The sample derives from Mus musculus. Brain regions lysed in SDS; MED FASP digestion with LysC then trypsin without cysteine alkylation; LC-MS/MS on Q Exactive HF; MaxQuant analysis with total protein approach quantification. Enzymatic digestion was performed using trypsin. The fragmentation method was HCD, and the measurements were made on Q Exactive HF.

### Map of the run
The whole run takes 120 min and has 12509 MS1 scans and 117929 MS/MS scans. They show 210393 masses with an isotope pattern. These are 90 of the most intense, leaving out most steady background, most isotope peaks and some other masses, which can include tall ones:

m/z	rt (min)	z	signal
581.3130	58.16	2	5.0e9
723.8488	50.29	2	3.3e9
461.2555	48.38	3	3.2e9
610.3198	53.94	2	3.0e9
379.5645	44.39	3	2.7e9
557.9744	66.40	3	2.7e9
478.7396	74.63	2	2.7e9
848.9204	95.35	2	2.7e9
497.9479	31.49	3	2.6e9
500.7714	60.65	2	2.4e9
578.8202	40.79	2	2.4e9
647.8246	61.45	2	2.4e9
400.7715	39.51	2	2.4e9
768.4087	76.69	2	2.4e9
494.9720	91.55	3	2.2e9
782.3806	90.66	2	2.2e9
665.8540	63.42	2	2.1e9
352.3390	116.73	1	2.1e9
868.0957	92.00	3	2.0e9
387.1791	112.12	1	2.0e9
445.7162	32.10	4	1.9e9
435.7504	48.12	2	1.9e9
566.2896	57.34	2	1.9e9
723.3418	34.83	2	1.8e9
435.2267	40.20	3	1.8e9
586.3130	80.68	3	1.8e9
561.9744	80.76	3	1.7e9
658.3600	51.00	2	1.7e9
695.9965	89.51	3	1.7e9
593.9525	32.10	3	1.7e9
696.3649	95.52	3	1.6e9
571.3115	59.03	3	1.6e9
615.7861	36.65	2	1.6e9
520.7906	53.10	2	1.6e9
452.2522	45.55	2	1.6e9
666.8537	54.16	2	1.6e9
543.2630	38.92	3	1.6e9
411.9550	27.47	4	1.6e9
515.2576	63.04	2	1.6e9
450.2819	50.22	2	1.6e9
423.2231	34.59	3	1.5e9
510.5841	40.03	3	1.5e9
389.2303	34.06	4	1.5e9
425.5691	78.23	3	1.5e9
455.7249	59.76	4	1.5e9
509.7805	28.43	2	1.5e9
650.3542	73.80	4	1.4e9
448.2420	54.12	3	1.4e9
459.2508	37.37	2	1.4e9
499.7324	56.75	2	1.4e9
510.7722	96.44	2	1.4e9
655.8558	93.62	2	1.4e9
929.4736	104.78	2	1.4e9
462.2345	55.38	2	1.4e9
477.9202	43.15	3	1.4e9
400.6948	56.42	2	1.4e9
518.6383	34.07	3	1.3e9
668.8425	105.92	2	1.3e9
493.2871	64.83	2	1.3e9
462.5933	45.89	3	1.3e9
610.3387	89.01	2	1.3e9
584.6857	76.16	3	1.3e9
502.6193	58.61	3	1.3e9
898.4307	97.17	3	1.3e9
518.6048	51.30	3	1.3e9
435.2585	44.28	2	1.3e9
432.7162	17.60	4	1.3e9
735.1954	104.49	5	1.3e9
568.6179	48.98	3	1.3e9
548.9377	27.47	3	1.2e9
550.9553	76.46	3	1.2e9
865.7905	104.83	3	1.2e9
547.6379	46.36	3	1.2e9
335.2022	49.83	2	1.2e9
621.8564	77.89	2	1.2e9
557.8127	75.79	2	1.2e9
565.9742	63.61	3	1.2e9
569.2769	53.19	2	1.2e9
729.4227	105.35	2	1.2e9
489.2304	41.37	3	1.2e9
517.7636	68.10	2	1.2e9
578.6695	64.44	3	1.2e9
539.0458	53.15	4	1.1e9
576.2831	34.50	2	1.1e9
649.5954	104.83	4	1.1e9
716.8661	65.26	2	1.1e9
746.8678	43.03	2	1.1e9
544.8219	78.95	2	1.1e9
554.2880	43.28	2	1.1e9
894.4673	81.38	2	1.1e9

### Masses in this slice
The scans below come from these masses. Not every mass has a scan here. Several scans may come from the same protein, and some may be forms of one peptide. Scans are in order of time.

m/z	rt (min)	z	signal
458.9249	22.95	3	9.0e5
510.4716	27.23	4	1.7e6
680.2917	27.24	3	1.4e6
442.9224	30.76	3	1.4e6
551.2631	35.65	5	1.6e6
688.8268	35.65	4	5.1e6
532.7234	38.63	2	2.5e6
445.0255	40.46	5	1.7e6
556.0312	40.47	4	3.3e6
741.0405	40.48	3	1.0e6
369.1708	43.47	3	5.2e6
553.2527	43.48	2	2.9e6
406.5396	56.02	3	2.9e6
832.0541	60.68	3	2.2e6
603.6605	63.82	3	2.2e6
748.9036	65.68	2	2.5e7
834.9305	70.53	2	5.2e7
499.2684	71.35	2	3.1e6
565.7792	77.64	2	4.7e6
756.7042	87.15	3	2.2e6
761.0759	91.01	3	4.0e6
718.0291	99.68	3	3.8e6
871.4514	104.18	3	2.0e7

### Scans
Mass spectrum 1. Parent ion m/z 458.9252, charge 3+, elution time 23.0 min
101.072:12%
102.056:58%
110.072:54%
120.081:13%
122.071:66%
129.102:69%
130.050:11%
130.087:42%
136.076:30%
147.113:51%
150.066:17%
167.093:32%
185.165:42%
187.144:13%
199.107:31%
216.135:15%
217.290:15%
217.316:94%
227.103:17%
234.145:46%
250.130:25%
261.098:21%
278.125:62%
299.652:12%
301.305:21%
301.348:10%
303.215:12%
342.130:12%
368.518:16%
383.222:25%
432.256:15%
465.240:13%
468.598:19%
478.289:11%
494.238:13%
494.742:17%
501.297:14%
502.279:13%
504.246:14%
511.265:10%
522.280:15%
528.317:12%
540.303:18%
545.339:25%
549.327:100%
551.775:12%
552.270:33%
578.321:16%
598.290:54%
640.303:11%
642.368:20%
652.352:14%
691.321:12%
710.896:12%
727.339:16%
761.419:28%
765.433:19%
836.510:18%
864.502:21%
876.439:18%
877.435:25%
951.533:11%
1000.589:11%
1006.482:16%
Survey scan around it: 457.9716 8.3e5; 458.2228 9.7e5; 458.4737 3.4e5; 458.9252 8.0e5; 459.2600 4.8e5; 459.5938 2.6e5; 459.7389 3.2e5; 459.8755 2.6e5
Peaks accounted for: none
Candidate peptides: unknown

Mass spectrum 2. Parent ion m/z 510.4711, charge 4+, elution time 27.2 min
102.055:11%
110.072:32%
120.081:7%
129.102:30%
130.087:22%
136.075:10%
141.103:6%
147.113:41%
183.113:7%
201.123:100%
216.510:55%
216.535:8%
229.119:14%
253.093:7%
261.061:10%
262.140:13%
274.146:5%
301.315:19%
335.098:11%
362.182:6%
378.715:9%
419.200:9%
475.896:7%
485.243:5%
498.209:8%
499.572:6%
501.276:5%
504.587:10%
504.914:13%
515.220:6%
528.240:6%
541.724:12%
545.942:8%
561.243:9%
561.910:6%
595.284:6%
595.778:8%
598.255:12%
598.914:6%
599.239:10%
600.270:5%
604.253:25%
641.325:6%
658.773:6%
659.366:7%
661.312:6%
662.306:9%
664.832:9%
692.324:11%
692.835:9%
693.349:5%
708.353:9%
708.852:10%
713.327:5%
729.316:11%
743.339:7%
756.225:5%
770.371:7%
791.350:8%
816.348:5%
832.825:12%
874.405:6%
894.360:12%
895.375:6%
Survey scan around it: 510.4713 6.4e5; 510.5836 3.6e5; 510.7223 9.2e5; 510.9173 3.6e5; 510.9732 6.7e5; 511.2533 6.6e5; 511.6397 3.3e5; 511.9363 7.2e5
Peaks accounted for:
m/z 147.11: y1 +K
m/z 262.14: y2 +D
m/z 274.15: y4^2 +RE
m/z 662.31: y5 +D
m/z 791.35: y6 +E
m/z 894.36: y7 +C
m/z 498.21: y8^2 +T
m/z 541.72: y9^2 +S
m/z 599.24: y10^2 +D
m/z 561.24: y14^3
m/z 604.25: y15^3 +E
m/z 229.12: b2 +DL
m/z 743.34: b6
m/z 129.10: y1-18
m/z 130.09: y1-17
m/z 201.12: a2
m/z 485.24: int. DRNV
m/z 515.22: int. EDRN
m/z 102.06: imm. E
Candidate peptides:
1. DLEDRNVDSTCEDREDK	99%
Source protein: Protein angel homolog 2 (Angel2, Q8K1C0)
Probably mixed in: NSMRATVELHEDK/3 at m/z 510.58, with y4 528.24, y5 641.33, b6 661.31, y6 770.37

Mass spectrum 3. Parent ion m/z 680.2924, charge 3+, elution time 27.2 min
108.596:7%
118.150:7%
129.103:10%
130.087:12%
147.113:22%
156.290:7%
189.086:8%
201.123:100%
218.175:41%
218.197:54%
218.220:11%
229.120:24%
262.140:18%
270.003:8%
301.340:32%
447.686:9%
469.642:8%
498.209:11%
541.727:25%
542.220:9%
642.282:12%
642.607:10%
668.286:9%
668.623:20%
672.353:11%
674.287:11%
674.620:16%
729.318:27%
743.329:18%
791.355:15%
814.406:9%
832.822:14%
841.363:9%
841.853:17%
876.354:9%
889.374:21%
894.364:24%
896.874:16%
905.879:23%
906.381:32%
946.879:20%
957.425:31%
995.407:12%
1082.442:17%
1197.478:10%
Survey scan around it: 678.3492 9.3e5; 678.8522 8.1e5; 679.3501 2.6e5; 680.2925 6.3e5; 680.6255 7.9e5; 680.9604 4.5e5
Same neutral mass as scan 2, at another charge and at about the same time. Recurring here: scan 2's b2, b6, y1, y2, y6, y7, y8^2 and y9^2.
Peaks accounted for:
m/z 147.11: y1 +K
m/z 262.14: y2 +D
m/z 791.36: y6
m/z 894.36: y7 +C
m/z 447.69: y7^2
m/z 995.41: y8 +T
m/z 498.21: y8^2
m/z 1082.44: y9 +S
m/z 541.73: y9^2
m/z 1197.48: y10 +D
m/z 841.36: y14^2
m/z 905.88: y15^2 +E
m/z 229.12: b2 +DL
m/z 743.33: b6
m/z 957.43: b8 +VD
m/z 889.37: b15^2
m/z 946.88: b16^2 +D
m/z 129.10: y1-18
m/z 130.09: y1-17
m/z 876.35: y7-18
m/z 896.87: y15-18^2
m/z 201.12: a2
m/z 674.29: p-18^3
m/z 674.62: p-17^3
m/z 189.09: int. ST
m/z 906.38: y15^2 isotope
Candidate peptides:
1. DLEDRNVDSTCEDREDK	99%
Source protein: Protein angel homolog 2 (Angel2, Q8K1C0)

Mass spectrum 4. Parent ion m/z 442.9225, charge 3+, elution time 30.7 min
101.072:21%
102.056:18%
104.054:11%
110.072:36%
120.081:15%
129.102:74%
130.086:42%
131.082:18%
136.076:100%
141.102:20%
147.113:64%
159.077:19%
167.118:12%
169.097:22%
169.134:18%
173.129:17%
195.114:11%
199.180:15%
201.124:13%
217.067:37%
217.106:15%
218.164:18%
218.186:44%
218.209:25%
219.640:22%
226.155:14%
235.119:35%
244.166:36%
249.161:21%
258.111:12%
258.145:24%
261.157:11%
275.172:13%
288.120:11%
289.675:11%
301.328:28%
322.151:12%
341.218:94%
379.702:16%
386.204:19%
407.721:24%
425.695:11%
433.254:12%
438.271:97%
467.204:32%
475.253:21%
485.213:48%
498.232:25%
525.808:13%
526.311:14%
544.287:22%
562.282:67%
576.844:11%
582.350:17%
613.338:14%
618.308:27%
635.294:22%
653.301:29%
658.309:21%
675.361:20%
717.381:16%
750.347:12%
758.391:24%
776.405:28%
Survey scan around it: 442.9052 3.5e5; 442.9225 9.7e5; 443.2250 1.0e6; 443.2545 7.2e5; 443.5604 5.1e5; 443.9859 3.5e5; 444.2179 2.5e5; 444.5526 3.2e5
Peaks accounted for:
m/z 147.11: y1 +K
m/z 244.17: y2 +P
m/z 341.22: y3 +P
m/z 438.27: y4 +P
m/z 219.64: y4^2
m/z 525.81: y9^2
m/z 582.35: y10^2 +L
m/z 433.25: b3 +YLR
m/z 776.41: b6 +QQS
m/z 129.10: y1-18
m/z 130.09: y1-17
m/z 226.16: y2-18
m/z 544.29: b4-17
m/z 758.39: b6-18
m/z 379.70: b6-18^2
m/z 249.16: a2
m/z 526.31: int. LRQQ
m/z 101.07: imm. Q
m/z 136.08: imm. Y
Candidate peptides:
1. YLRQQSLPPPK	99%
Source protein: LIM and calponin homology domains-containing protein 1 (Limch1, Q3UH68)
Probably mixed in: PHSYPALSAEQK/3 at m/z 443.23, with b2 235.12, y2 275.17, b3 322.15, y4 475.25, b4 485.21, y5 562.28, b6 653.30

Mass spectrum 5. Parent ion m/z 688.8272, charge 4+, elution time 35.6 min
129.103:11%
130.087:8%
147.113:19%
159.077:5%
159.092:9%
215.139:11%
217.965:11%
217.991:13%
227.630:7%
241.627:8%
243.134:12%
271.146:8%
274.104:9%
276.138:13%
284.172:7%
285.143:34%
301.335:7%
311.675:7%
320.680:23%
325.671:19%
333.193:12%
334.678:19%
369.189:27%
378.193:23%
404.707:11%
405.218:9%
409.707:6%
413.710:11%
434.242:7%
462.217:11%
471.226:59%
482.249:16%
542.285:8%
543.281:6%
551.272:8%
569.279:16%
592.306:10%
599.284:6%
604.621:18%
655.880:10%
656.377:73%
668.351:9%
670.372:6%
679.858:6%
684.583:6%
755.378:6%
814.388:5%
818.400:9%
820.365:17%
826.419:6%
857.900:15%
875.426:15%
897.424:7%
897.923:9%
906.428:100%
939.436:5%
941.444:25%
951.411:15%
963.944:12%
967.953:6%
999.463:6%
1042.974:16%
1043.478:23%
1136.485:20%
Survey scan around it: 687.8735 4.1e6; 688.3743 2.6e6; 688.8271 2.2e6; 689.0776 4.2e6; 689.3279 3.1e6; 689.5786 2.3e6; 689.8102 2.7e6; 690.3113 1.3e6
Peaks accounted for:
m/z 147.11: y1 +K
m/z 333.19: y2 +W
m/z 434.24: y3 +T
m/z 592.31: y5 +SA
m/z 818.40: y7 +PE
m/z 409.71: y7^2
m/z 875.43: y8 +G
m/z 814.39: y16^2
m/z 857.90: y17^2 +S
m/z 906.43: y18^2 +P
m/z 604.62: y18^3
m/z 963.94: y19^2 +D
m/z 999.46: y20^2 +A
m/z 1042.97: y21^2 +S
m/z 482.25: b4
m/z 241.63: b4^2
m/z 569.28: b5 +S
m/z 285.14: b5^2
m/z 668.35: b6 +V
m/z 334.68: b6^2
m/z 755.38: b7 +S
m/z 378.19: b7^2
m/z 826.42: b8 +A
m/z 413.71: b8^2
m/z 941.44: b9 +D
m/z 471.23: b9^2
m/z 462.22: b13^3
m/z 939.44: b19^2
m/z 967.95: b20^2 +G
m/z 129.10: y1-18
m/z 130.09: y1-17
m/z 1043.48: y10-17
m/z 599.28: y12-17^2
m/z 897.42: y18-18^2
m/z 897.92: y18-17^2
m/z 551.27: b5-18
m/z 276.14: b5-18^2
m/z 325.67: b6-18^2
m/z 369.19: b7-18^2
m/z 404.71: b8-18^2
m/z 159.08: int. SA
m/z 274.10: int. SAD
m/z 159.09: imm. W
Candidate peptides:
1. SRTHSVSADPSCRPGPGGQGPESATWK	99%
Source protein: Capping protein, Arp2/3 and myosin-I linker protein 2 (Carmil2, Q3V3V9)

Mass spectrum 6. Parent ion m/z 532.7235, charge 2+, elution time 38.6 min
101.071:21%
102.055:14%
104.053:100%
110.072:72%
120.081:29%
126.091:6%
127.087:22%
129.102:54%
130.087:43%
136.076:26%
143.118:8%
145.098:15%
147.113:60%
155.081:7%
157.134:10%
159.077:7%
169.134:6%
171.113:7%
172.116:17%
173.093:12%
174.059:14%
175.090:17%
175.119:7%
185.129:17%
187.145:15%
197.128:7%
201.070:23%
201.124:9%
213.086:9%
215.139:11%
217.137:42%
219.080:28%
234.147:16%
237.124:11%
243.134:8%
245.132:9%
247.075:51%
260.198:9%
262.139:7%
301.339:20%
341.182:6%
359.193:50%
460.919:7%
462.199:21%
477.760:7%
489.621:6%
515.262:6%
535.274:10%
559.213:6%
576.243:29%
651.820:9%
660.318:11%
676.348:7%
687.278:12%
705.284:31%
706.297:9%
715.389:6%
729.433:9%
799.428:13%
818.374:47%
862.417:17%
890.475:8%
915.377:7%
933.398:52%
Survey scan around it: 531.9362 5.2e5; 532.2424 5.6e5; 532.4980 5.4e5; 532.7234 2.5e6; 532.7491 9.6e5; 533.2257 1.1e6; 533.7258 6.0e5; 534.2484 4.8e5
Peaks accounted for:
m/z 147.11: y1 +K
m/z 262.14: y2 +D
m/z 359.19: y3 +P
m/z 462.20: y4 +C
m/z 576.24: y5 +N
m/z 705.28: y6 +E
m/z 818.37: y7 +L
m/z 933.40: y8 +D
m/z 247.08: b2 +MD
m/z 129.10: y1-18
m/z 130.09: y1-17
m/z 341.18: y3-18
m/z 559.21: y5-17
m/z 687.28: y6-18
m/z 915.38: y8-18
m/z 219.08: a2
m/z 201.07: int. CP
m/z 213.09: int. PD
m/z 215.14: int. LE-28
m/z 243.13: int. LE
m/z 102.06: imm. E
m/z 104.05: imm. M
Candidate peptides:
1. MDLENCPDK	99%
Source protein: LIM and calponin homology domains-containing protein 1 (Limch1, Q3UH68)

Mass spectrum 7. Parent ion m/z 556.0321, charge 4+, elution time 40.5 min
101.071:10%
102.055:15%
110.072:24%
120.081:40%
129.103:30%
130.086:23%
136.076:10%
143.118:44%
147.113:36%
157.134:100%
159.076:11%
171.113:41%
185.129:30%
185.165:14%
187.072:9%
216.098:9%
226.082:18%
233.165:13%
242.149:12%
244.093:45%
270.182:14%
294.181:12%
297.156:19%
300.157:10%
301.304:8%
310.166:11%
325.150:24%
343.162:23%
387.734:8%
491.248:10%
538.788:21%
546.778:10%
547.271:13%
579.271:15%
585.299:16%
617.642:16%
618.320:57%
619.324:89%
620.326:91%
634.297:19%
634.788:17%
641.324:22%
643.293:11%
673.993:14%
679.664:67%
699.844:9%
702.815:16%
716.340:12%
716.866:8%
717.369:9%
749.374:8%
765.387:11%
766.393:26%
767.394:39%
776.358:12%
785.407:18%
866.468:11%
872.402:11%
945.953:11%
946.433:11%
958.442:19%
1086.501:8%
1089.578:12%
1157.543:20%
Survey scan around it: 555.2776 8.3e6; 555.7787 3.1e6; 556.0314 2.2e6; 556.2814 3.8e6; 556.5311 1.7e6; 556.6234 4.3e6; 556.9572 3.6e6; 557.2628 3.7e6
Peaks accounted for:
m/z 147.11: y1 +K
m/z 294.18: y2 +F
m/z 387.73: y6^2
m/z 1089.58: y9 +GEE
m/z 716.87: y12^2 +ETL
m/z 785.41: y13^2 +H
m/z 617.64: y16^3 +SGH
m/z 641.32: y17^3 +A
m/z 679.66: y18^3 +D
m/z 717.37: y19^3 +L
m/z 185.13: b2 +AL
m/z 300.16: b3 +D
m/z 129.10: y1-18
m/z 130.09: y1-17
m/z 634.30: b7-18
m/z 157.13: a2
m/z 216.10: int. ASG
m/z 101.07: imm. Q
m/z 102.06: imm. E
m/z 110.07: imm. H
m/z 120.08: imm. F
Candidate peptides:
1. ALDASGHHETLGEEQRPVFK	99%
Source protein: KICSTOR complex protein ITFG2 (Itfg2, Q91WI7)
Probably mixed in: AVVLQAQNQMTEAHK/3 at m/z 556.62, with b2 171.11, b3 270.18, y5 585.30, y6 716.34, y8 958.44, y9 1086.50, y10 1157.54

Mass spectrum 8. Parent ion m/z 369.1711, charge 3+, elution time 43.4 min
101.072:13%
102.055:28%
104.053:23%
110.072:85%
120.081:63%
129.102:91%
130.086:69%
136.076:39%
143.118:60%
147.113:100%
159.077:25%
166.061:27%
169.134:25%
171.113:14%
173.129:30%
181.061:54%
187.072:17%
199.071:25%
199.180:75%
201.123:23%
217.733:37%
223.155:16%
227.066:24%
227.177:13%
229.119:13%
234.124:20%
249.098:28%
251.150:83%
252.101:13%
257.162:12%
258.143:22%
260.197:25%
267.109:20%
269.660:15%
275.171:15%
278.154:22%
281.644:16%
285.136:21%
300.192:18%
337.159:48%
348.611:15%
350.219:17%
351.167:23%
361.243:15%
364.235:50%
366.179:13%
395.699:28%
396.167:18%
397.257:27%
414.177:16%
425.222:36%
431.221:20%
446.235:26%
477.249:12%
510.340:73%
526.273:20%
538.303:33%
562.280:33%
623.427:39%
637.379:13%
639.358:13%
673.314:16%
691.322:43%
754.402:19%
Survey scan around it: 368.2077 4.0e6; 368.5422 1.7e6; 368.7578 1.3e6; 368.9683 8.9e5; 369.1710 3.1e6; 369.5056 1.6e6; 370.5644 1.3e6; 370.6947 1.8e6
Peaks accounted for:
m/z 147.11: y1 +K
m/z 278.15: y2 +M
m/z 425.22: y3 +F
m/z 562.28: y4 +H
m/z 281.64: y4^2
m/z 691.32: y5 +E
m/z 395.70: y6^2 +V
m/z 431.22: y7^2 +A
m/z 129.10: y1-18
m/z 130.09: y1-17
m/z 673.31: y5-18
m/z 337.16: y5-18^2
m/z 227.07: b2-18
m/z 102.06: a1
m/z 366.18: int. VEH
m/z 396.17: int. EHF-18
m/z 414.18: int. EHF
m/z 104.05: imm. M
m/z 110.07: imm. H
m/z 120.08: imm. F
Candidate peptides:
1. EDAVEHFMK	99%
Source protein: Poly [ADP-ribose] polymerase (Parp1, Q921K2)

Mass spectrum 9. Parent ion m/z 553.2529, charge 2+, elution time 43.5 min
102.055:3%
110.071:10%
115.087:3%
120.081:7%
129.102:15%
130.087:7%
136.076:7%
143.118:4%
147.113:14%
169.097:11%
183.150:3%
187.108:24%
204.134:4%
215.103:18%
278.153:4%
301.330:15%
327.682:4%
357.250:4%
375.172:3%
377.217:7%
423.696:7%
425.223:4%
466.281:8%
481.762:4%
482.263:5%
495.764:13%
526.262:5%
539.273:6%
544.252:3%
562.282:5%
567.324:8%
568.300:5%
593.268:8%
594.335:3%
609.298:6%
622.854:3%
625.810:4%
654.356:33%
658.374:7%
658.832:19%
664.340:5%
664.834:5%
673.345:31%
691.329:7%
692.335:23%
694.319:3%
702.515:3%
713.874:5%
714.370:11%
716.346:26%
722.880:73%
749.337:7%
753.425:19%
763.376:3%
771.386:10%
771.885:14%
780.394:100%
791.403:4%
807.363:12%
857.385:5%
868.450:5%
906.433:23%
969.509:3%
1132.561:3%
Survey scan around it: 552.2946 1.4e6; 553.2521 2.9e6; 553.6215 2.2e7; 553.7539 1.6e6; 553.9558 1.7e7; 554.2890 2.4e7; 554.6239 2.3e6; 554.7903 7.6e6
Same neutral mass as scan 8, at another charge and at about the same time. Recurring here: that scan's y1, y2, y3, y4 and y5.
Peaks accounted for:
m/z 147.11: y1 +K
m/z 278.15: y2 +M
m/z 425.22: y3 +F
m/z 562.28: y4 +H
m/z 691.33: y5 +E
m/z 129.10: y1-18
m/z 130.09: y1-17
m/z 102.06: a1
m/z 544.25: p-18^2
m/z 110.07: imm. H
m/z 120.08: imm. F
Candidate peptides:
1. EDAVEHFMK	90%
Source protein: Poly [ADP-ribose] polymerase (Parp1, Q921K2)
Probably mixed in: VDVGRYTDVSTRYK/3 at m/z 553.62, with b2 215.10, y3 466.28, y4 567.32, y5 654.36, y6 753.43, b7 791.40, y7 868.45, b8 906.43, y9 1132.56

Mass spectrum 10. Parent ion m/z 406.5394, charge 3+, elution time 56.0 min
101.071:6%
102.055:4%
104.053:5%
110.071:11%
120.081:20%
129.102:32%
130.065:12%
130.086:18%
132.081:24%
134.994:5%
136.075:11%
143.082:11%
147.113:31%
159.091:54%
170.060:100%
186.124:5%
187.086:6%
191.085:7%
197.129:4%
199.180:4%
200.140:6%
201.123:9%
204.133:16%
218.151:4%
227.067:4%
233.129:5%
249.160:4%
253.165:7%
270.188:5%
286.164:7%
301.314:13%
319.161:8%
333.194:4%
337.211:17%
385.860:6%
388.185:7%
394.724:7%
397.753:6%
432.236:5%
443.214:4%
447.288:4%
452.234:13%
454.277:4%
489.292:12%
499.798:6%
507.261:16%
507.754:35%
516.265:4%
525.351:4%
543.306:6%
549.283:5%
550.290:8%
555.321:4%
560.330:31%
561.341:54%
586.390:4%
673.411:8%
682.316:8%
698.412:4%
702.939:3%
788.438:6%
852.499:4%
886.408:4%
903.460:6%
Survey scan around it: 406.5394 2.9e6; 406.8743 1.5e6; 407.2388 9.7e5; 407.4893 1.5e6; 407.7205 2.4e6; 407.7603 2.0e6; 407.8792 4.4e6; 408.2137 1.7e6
Peaks accounted for:
m/z 147.11: y1 +K
m/z 333.19: y2 +W
m/z 489.29: y3 +R
m/z 560.33: y4 +A
m/z 673.41: y5 +L
m/z 337.21: y5^2
m/z 788.44: y6 +D
m/z 394.72: y6^2
m/z 903.46: y7 +D
m/z 452.23: y7^2
m/z 516.27: y8^2 +Q
m/z 443.21: b7^2
m/z 129.10: y1-18
m/z 130.09: y1-17
m/z 543.31: y4-17
m/z 507.26: y8-18^2
m/z 507.75: y8-17^2
m/z 101.07: imm. Q
m/z 159.09: imm. W
Candidate peptides:
1. WQDDLARWK	99%
Source protein: LIM and calponin homology domains-containing protein 1 (Limch1, Q3UH68)

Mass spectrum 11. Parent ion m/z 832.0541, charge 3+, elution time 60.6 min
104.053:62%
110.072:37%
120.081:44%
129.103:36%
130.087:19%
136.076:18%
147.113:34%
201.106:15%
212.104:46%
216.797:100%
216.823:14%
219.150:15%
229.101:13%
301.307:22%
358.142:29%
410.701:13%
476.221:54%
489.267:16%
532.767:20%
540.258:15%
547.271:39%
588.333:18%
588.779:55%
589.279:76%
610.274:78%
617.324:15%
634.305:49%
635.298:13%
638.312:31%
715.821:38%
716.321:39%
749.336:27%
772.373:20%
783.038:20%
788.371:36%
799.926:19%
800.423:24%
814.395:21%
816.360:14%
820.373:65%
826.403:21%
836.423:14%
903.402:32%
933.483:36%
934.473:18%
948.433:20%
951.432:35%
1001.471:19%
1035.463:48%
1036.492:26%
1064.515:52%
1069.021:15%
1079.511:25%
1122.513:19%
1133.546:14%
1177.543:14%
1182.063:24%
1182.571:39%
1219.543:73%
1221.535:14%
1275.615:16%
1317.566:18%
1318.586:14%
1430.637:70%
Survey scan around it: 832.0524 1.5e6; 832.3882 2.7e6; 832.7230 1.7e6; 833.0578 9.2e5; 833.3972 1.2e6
Peaks accounted for:
m/z 147.11: y1 +K
m/z 547.27: y5
m/z 634.31: y6 +S
m/z 749.34: y7 +D
m/z 820.37: y8 +A
m/z 948.43: y9 +Q
m/z 1035.46: y10 +S
m/z 1122.51: y11 +S
m/z 1219.54: y12 +P
m/z 610.27: y12^2
m/z 1430.64: y14 +PN
m/z 715.82: y14^2
m/z 772.37: y15^2 +L
m/z 1069.02: y20^2
m/z 1133.55: y21^2 +E
m/z 1182.06: y22^2 +P
m/z 788.37: y22^3
m/z 229.10: b2 +MP
m/z 358.14: b3 +E
m/z 951.43: b8
m/z 476.22: b8^2
m/z 1064.52: b9 +L
m/z 532.77: b9^2
m/z 1275.62: b11 +PN
m/z 638.31: b11^2
m/z 129.10: y1-18
m/z 130.09: y1-17
m/z 201.11: a2
m/z 212.10: int. PN
m/z 104.05: imm. M
m/z 110.07: imm. H
m/z 716.32: y14^2 isotope
m/z 1182.57: y22^2 isotope
Candidate peptides:
1. MPETNQLHLPNPSSQADSPSSEK	99%
Source protein: LIM and calponin homology domains-containing protein 1 (Limch1, Q3UH68)

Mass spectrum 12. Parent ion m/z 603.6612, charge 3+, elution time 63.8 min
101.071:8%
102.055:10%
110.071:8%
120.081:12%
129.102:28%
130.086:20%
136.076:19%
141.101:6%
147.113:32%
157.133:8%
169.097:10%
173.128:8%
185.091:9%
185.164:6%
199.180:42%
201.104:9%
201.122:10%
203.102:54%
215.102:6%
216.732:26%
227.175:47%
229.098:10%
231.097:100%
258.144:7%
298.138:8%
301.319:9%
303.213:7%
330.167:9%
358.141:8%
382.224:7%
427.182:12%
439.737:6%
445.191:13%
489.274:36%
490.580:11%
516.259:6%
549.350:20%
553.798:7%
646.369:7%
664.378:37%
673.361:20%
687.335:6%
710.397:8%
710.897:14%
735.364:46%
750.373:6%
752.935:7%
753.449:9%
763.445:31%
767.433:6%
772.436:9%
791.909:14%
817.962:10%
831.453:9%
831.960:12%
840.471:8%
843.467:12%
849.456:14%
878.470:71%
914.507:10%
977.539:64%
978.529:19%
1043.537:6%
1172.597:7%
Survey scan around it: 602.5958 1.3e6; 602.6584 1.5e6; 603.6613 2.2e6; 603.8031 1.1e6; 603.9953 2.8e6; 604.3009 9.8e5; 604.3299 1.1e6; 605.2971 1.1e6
Peaks accounted for:
m/z 147.11: y1 +K
m/z 673.36: y6
m/z 772.44: y7 +V
m/z 843.47: y8 +A
m/z 914.51: y9 +A
m/z 1043.54: y10 +E
m/z 1172.60: y11 +E
m/z 735.36: y14^2 +PAE
m/z 490.58: y14^3
m/z 791.91: y15^2 +L
m/z 227.18: b2 +IL
m/z 129.10: y1-18
m/z 130.09: y1-17
m/z 199.18: a2
m/z 258.14: int. VGT
m/z 298.14: int. PAE
m/z 427.18: int. PAEE
m/z 102.06: imm. E
Candidate peptides:
1. ILLPAEEEAAVGTRPDK	99%
Source protein: Capping protein, Arp2/3 and myosin-I linker protein 2 (Carmil2, Q3V3V9)

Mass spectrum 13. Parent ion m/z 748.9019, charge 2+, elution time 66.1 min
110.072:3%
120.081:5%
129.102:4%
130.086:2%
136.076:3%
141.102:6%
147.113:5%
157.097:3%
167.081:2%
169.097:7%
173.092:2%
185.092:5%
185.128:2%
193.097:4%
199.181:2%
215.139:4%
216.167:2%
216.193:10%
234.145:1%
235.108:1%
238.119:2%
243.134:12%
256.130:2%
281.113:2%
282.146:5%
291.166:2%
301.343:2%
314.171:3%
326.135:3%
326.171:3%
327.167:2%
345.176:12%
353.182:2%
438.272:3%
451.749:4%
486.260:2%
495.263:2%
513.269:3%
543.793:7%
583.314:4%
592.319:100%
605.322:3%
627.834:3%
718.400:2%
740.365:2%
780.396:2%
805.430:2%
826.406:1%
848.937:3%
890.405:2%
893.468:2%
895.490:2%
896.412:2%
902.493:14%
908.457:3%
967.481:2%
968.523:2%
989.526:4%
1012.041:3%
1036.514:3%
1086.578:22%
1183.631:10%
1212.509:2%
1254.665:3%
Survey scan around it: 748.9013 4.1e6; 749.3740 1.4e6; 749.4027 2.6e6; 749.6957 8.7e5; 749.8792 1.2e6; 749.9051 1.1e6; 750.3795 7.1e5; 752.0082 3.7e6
Peaks accounted for:
m/z 147.11: y1 +K
m/z 234.15: y2 +S
m/z 291.17: y3 +G
m/z 605.32: y7
m/z 902.49: y10 +PSL
m/z 451.75: y10^2
m/z 989.53: y11 +S
m/z 495.26: y11^2
m/z 1086.58: y12 +P
m/z 543.79: y12^2
m/z 1183.63: y13 +P
m/z 592.32: y13^2
m/z 1254.67: y14 +A
m/z 627.83: y14^2
m/z 243.13: b2 +LE
m/z 314.17: b3 +A
m/z 129.10: y1-18
m/z 130.09: y1-17
m/z 486.26: y11-18^2
m/z 583.31: y13-18^2
m/z 215.14: a2
m/z 141.10: int. AP-28
m/z 157.10: int. PS-28
m/z 167.08: int. PS-18
m/z 169.10: int. AP
m/z 185.09: int. PS
m/z 282.15: int. PPS
m/z 345.18: int. SLGS
m/z 353.18: int. APPS
Candidate peptides:
1. LEAPPSPSLGSGLGSK	99%
Source protein: Capping protein, Arp2/3 and myosin-I linker protein 2 (Carmil2, Q3V3V9)

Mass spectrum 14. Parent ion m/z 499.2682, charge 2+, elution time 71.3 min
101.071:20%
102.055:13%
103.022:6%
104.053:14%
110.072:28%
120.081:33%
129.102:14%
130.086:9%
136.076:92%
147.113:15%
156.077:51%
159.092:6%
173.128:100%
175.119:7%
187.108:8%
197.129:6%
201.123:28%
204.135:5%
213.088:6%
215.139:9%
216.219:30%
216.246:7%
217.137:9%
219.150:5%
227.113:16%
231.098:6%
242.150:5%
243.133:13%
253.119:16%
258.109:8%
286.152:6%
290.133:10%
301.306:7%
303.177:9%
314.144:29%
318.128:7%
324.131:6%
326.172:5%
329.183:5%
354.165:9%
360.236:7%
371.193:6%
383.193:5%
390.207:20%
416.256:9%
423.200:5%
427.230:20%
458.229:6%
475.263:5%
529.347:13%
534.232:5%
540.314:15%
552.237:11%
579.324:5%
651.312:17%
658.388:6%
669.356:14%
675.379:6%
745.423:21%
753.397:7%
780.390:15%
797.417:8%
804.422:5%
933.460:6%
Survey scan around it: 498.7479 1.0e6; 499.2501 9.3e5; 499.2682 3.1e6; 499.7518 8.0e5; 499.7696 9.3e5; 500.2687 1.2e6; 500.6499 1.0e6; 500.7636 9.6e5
Peaks accounted for:
m/z 156.08: y1 +H
m/z 227.11: y2 +A
m/z 314.14: y3 +S
m/z 427.23: y4 +L
m/z 540.31: y5 +L
m/z 669.36: y6 +E
m/z 797.42: y7 +Q
m/z 201.12: b2 +SL
m/z 329.18: b3 +Q
m/z 458.23: b4 +E
m/z 780.39: y7-17
m/z 390.21: y7-18^2
m/z 173.13: a2
m/z 371.19: int. LQE
m/z 101.07: imm. Q
m/z 102.06: imm. E
m/z 110.07: imm. H
Candidate peptides:
1. SLQELLSAH	99%
Source protein: Poly [ADP-ribose] polymerase (Parp1, Q921K2)

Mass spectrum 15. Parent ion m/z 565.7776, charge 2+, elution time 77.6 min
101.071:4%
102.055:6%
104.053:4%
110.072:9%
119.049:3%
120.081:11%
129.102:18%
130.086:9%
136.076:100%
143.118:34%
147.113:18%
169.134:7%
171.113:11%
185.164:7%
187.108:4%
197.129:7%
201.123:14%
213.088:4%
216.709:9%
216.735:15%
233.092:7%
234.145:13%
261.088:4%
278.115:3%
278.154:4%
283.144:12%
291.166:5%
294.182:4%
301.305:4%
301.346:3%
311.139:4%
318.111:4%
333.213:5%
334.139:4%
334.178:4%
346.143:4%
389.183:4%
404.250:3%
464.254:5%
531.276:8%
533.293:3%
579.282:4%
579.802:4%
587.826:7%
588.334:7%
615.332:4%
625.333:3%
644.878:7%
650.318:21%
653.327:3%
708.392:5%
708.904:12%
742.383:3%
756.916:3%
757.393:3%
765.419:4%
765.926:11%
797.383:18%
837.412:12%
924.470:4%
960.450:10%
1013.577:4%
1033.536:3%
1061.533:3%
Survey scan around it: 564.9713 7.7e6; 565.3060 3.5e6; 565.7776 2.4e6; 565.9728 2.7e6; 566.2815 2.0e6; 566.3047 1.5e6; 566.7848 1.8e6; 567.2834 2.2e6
Peaks accounted for:
m/z 147.11: y1 +K
m/z 234.15: y2 +S
m/z 333.21: y3 +V
m/z 464.25: y4 +M
m/z 579.28: y5 +D
m/z 650.32: y6 +A
m/z 797.38: y7 +F
m/z 960.45: y8 +Y
m/z 171.11: b2 +GI
m/z 334.18: b3 +Y
m/z 129.10: y1-18
m/z 130.09: y1-17
m/z 143.12: a2
m/z 187.11: int. VS
m/z 283.14: int. YF-28
m/z 311.14: int. YF
m/z 318.11: int. ADM
m/z 334.14: int. FAD
m/z 346.14: int. DMV
m/z 104.05: imm. M
m/z 120.08: imm. F
m/z 136.08: imm. Y
Candidate peptides:
1. GIYFADMVSK	90%
Source protein: Poly [ADP-ribose] polymerase (Parp1, Q921K2)

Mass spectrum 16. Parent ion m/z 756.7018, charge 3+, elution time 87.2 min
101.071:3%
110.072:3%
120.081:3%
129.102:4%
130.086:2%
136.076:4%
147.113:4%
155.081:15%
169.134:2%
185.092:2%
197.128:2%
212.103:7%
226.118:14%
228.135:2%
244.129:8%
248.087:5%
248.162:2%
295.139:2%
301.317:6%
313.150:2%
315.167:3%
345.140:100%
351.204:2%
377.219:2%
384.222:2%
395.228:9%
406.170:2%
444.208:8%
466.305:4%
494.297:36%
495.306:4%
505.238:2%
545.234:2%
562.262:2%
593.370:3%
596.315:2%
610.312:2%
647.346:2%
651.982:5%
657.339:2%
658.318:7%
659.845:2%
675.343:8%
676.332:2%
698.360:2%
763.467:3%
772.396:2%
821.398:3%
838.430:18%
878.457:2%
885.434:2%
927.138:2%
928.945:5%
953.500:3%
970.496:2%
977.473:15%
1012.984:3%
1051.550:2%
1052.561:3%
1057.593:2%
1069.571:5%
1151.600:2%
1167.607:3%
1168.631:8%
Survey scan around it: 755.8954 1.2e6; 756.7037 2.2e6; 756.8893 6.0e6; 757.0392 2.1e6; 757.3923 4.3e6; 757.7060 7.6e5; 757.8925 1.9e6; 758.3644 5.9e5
Peaks accounted for:
m/z 147.11: y1 +K
m/z 248.16: y2 +T
m/z 395.23: y3 +F
m/z 1167.61: y10
m/z 698.36: y12^2 +EV
m/z 821.40: y14^2 +MD
m/z 885.43: y15^2 +Q
m/z 928.95: y16^2 +S
m/z 977.47: y17^2 +P
m/z 1012.98: y18^2 +A
m/z 244.13: b3 +GSV
m/z 315.17: b4 +A
m/z 129.10: y1-18
m/z 130.09: y1-17
m/z 377.22: y3-18
m/z 351.20: y6-18^2
m/z 226.12: b3-18
m/z 295.14: int. PSQ-18
m/z 313.15: int. PSQ
m/z 101.07: imm. Q
m/z 120.08: imm. F
Candidate peptides:
1. GSVAPSQMDEVDVFSRAPFTK	99%
Source protein: Uncharacterized protein FLJ45252 homolog (Q6PIU9)

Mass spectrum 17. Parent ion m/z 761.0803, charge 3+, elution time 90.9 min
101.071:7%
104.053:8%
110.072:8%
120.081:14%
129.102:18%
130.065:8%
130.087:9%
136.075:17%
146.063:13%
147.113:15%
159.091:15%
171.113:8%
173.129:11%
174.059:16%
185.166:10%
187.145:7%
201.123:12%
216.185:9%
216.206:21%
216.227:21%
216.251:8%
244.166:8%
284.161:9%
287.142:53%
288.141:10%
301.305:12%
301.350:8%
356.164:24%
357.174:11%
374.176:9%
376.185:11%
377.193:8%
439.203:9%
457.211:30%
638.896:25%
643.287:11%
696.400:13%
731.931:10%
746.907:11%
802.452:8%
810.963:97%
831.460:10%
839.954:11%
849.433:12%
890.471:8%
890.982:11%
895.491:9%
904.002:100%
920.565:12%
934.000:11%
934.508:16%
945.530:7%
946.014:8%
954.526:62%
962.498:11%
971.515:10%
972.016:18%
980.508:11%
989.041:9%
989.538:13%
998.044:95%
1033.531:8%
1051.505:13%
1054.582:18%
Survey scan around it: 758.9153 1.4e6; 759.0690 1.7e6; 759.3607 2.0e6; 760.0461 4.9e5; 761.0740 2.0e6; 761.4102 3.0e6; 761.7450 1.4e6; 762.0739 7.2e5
Peaks accounted for:
m/z 147.11: y1 +K
m/z 920.57: y9
m/z 638.90: y12^2 +ISR
m/z 731.93: y14^2 +AD
m/z 810.96: y16^2 +TG
m/z 904.00: y17^2 +W
m/z 954.53: y18^2 +T
m/z 998.04: y19^2 +S
m/z 1054.58: y20^2 +L
m/z 174.06: b1 +[Acetyl]-M
m/z 287.14: b2 +L
m/z 374.18: b3 +S
m/z 129.10: y1-18
m/z 130.09: y1-17
m/z 201.12: y2-17
m/z 802.45: y16-17^2
m/z 895.49: y17-17^2
m/z 945.53: y18-18^2
m/z 946.01: y18-17^2
m/z 989.04: y19-18^2
m/z 989.54: y19-17^2
m/z 356.16: b3-18
m/z 457.21: b4-18
m/z 643.29: b5-18
m/z 146.06: a1
m/z 357.17: int. GADI
m/z 104.05: imm. M
m/z 159.09: imm. W
Candidate peptides:
1. [Acetyl]-MLSTWTGADISRPPARIPAAK	90%
Source protein: Transporter (Slc6a1, A0A991EPK0)

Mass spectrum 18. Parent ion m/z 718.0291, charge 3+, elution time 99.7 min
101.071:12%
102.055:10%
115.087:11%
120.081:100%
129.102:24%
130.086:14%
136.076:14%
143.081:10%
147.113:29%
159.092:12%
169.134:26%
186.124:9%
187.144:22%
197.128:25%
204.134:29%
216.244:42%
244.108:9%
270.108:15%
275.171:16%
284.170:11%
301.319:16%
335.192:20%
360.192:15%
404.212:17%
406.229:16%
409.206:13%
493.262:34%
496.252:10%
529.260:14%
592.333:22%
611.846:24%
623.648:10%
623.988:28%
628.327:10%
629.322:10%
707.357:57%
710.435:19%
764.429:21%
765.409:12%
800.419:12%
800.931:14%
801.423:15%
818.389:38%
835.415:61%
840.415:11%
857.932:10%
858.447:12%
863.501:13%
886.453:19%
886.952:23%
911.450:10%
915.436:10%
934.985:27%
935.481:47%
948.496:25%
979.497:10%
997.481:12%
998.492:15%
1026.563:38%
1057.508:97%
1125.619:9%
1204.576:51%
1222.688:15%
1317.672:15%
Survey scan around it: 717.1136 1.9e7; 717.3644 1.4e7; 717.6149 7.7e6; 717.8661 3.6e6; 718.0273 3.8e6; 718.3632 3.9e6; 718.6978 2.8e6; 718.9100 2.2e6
Peaks accounted for:
m/z 147.11: y1 +K
m/z 335.19: y3 +ST
m/z 406.23: y4 +A
m/z 493.26: y5 +S
m/z 592.33: y6 +V
m/z 707.36: y7 +D
m/z 835.42: y8 +Q
m/z 948.50: y9 +L
m/z 143.08: b2 +AA
m/z 710.44: b7
m/z 1057.51: b10 +CED
m/z 529.26: b10^2
m/z 1204.58: b11 +F
m/z 1317.67: b12 +L
m/z 129.10: y1-18
m/z 130.09: y1-17
m/z 818.39: y8-17
m/z 409.21: y8-18^2
m/z 115.09: a2
m/z 101.07: imm. Q
m/z 102.06: imm. E
m/z 120.08: imm. F
Candidate peptides:
1. AANVRVVCEDFLQDVSASTK	99%
Source protein: Poly [ADP-ribose] polymerase (Parp1, Q921K2)
Probably mixed in: TLPVYVSFVQVGK/2 at m/z 718.91, with y2 204.13, y7 764.43, y8 863.50, y9 1026.56, y11 1222.69

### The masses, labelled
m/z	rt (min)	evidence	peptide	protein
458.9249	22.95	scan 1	no label	-
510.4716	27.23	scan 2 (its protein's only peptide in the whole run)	DLEDRNVDSTCEDREDK	Angel2 (rests on one peptide)
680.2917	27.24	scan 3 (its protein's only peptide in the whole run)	DLEDRNVDSTCEDREDK	Angel2 (rests on one peptide)
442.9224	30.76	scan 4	YLRQQSLPPPK	Limch1
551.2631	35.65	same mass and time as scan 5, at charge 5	SRTHSVSADPSCRPGPGGQGPESATWK	Carmil2
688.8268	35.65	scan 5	SRTHSVSADPSCRPGPGGQGPESATWK	Carmil2
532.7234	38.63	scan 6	MDLENCPDK	Limch1
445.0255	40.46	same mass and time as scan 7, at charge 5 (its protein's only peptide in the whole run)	ALDASGHHETLGEEQRPVFK	Itfg2 (rests on one peptide)
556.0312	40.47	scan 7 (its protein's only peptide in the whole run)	ALDASGHHETLGEEQRPVFK	Itfg2 (rests on one peptide)
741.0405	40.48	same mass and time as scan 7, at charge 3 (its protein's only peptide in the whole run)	ALDASGHHETLGEEQRPVFK	Itfg2 (rests on one peptide)
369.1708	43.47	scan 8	EDAVEHFMK	Parp1
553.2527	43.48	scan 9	EDAVEHFMK	Parp1
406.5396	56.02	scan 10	WQDDLARWK	Limch1
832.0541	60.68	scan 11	MPETNQLHLPNPSSQADSPSSEK	Limch1
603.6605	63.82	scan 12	ILLPAEEEAAVGTRPDK	Carmil2
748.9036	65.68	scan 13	LEAPPSPSLGSGLGSK	Carmil2
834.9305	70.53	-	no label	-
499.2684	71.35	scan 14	SLQELLSAH	Parp1
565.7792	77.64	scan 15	GIYFADMVSK	Parp1
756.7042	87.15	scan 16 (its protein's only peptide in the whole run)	GSVAPSQMDEVDVFSRAPFTK	Uncharacterized protein FLJ45252 homolog (Q6PIU9) (rests on one peptide)
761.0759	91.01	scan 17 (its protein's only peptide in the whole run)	[Acetyl]-MLSTWTGADISRPPARIPAAK	Slc6a1 (rests on one peptide)
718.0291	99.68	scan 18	AANVRVVCEDFLQDVSASTK	Parp1
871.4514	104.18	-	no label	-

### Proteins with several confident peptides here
- Scans 4, 6, 10 and 11: 4 peptides of LIM and calponin homology domains-containing protein 1 (Limch1, Q3UH68). These scans cover residues 364-372, 488-498, 734-756 and 858-866 of its 1057 residues.
- Scans 5, 12 and 13: 3 peptides of Capping protein, Arp2/3 and myosin-I linker protein 2 (Carmil2, Q3V3V9). These scans cover residues 1066-1082, 1152-1178 and 1251-1266 of its 1296 residues.
- Scans 8, 9, 14, 15 and 18: 4 peptides of Poly [ADP-ribose] polymerase (Parp1, Q921K2). These scans cover residues 449-477, 608-616 and 894-903 of its 1014 residues.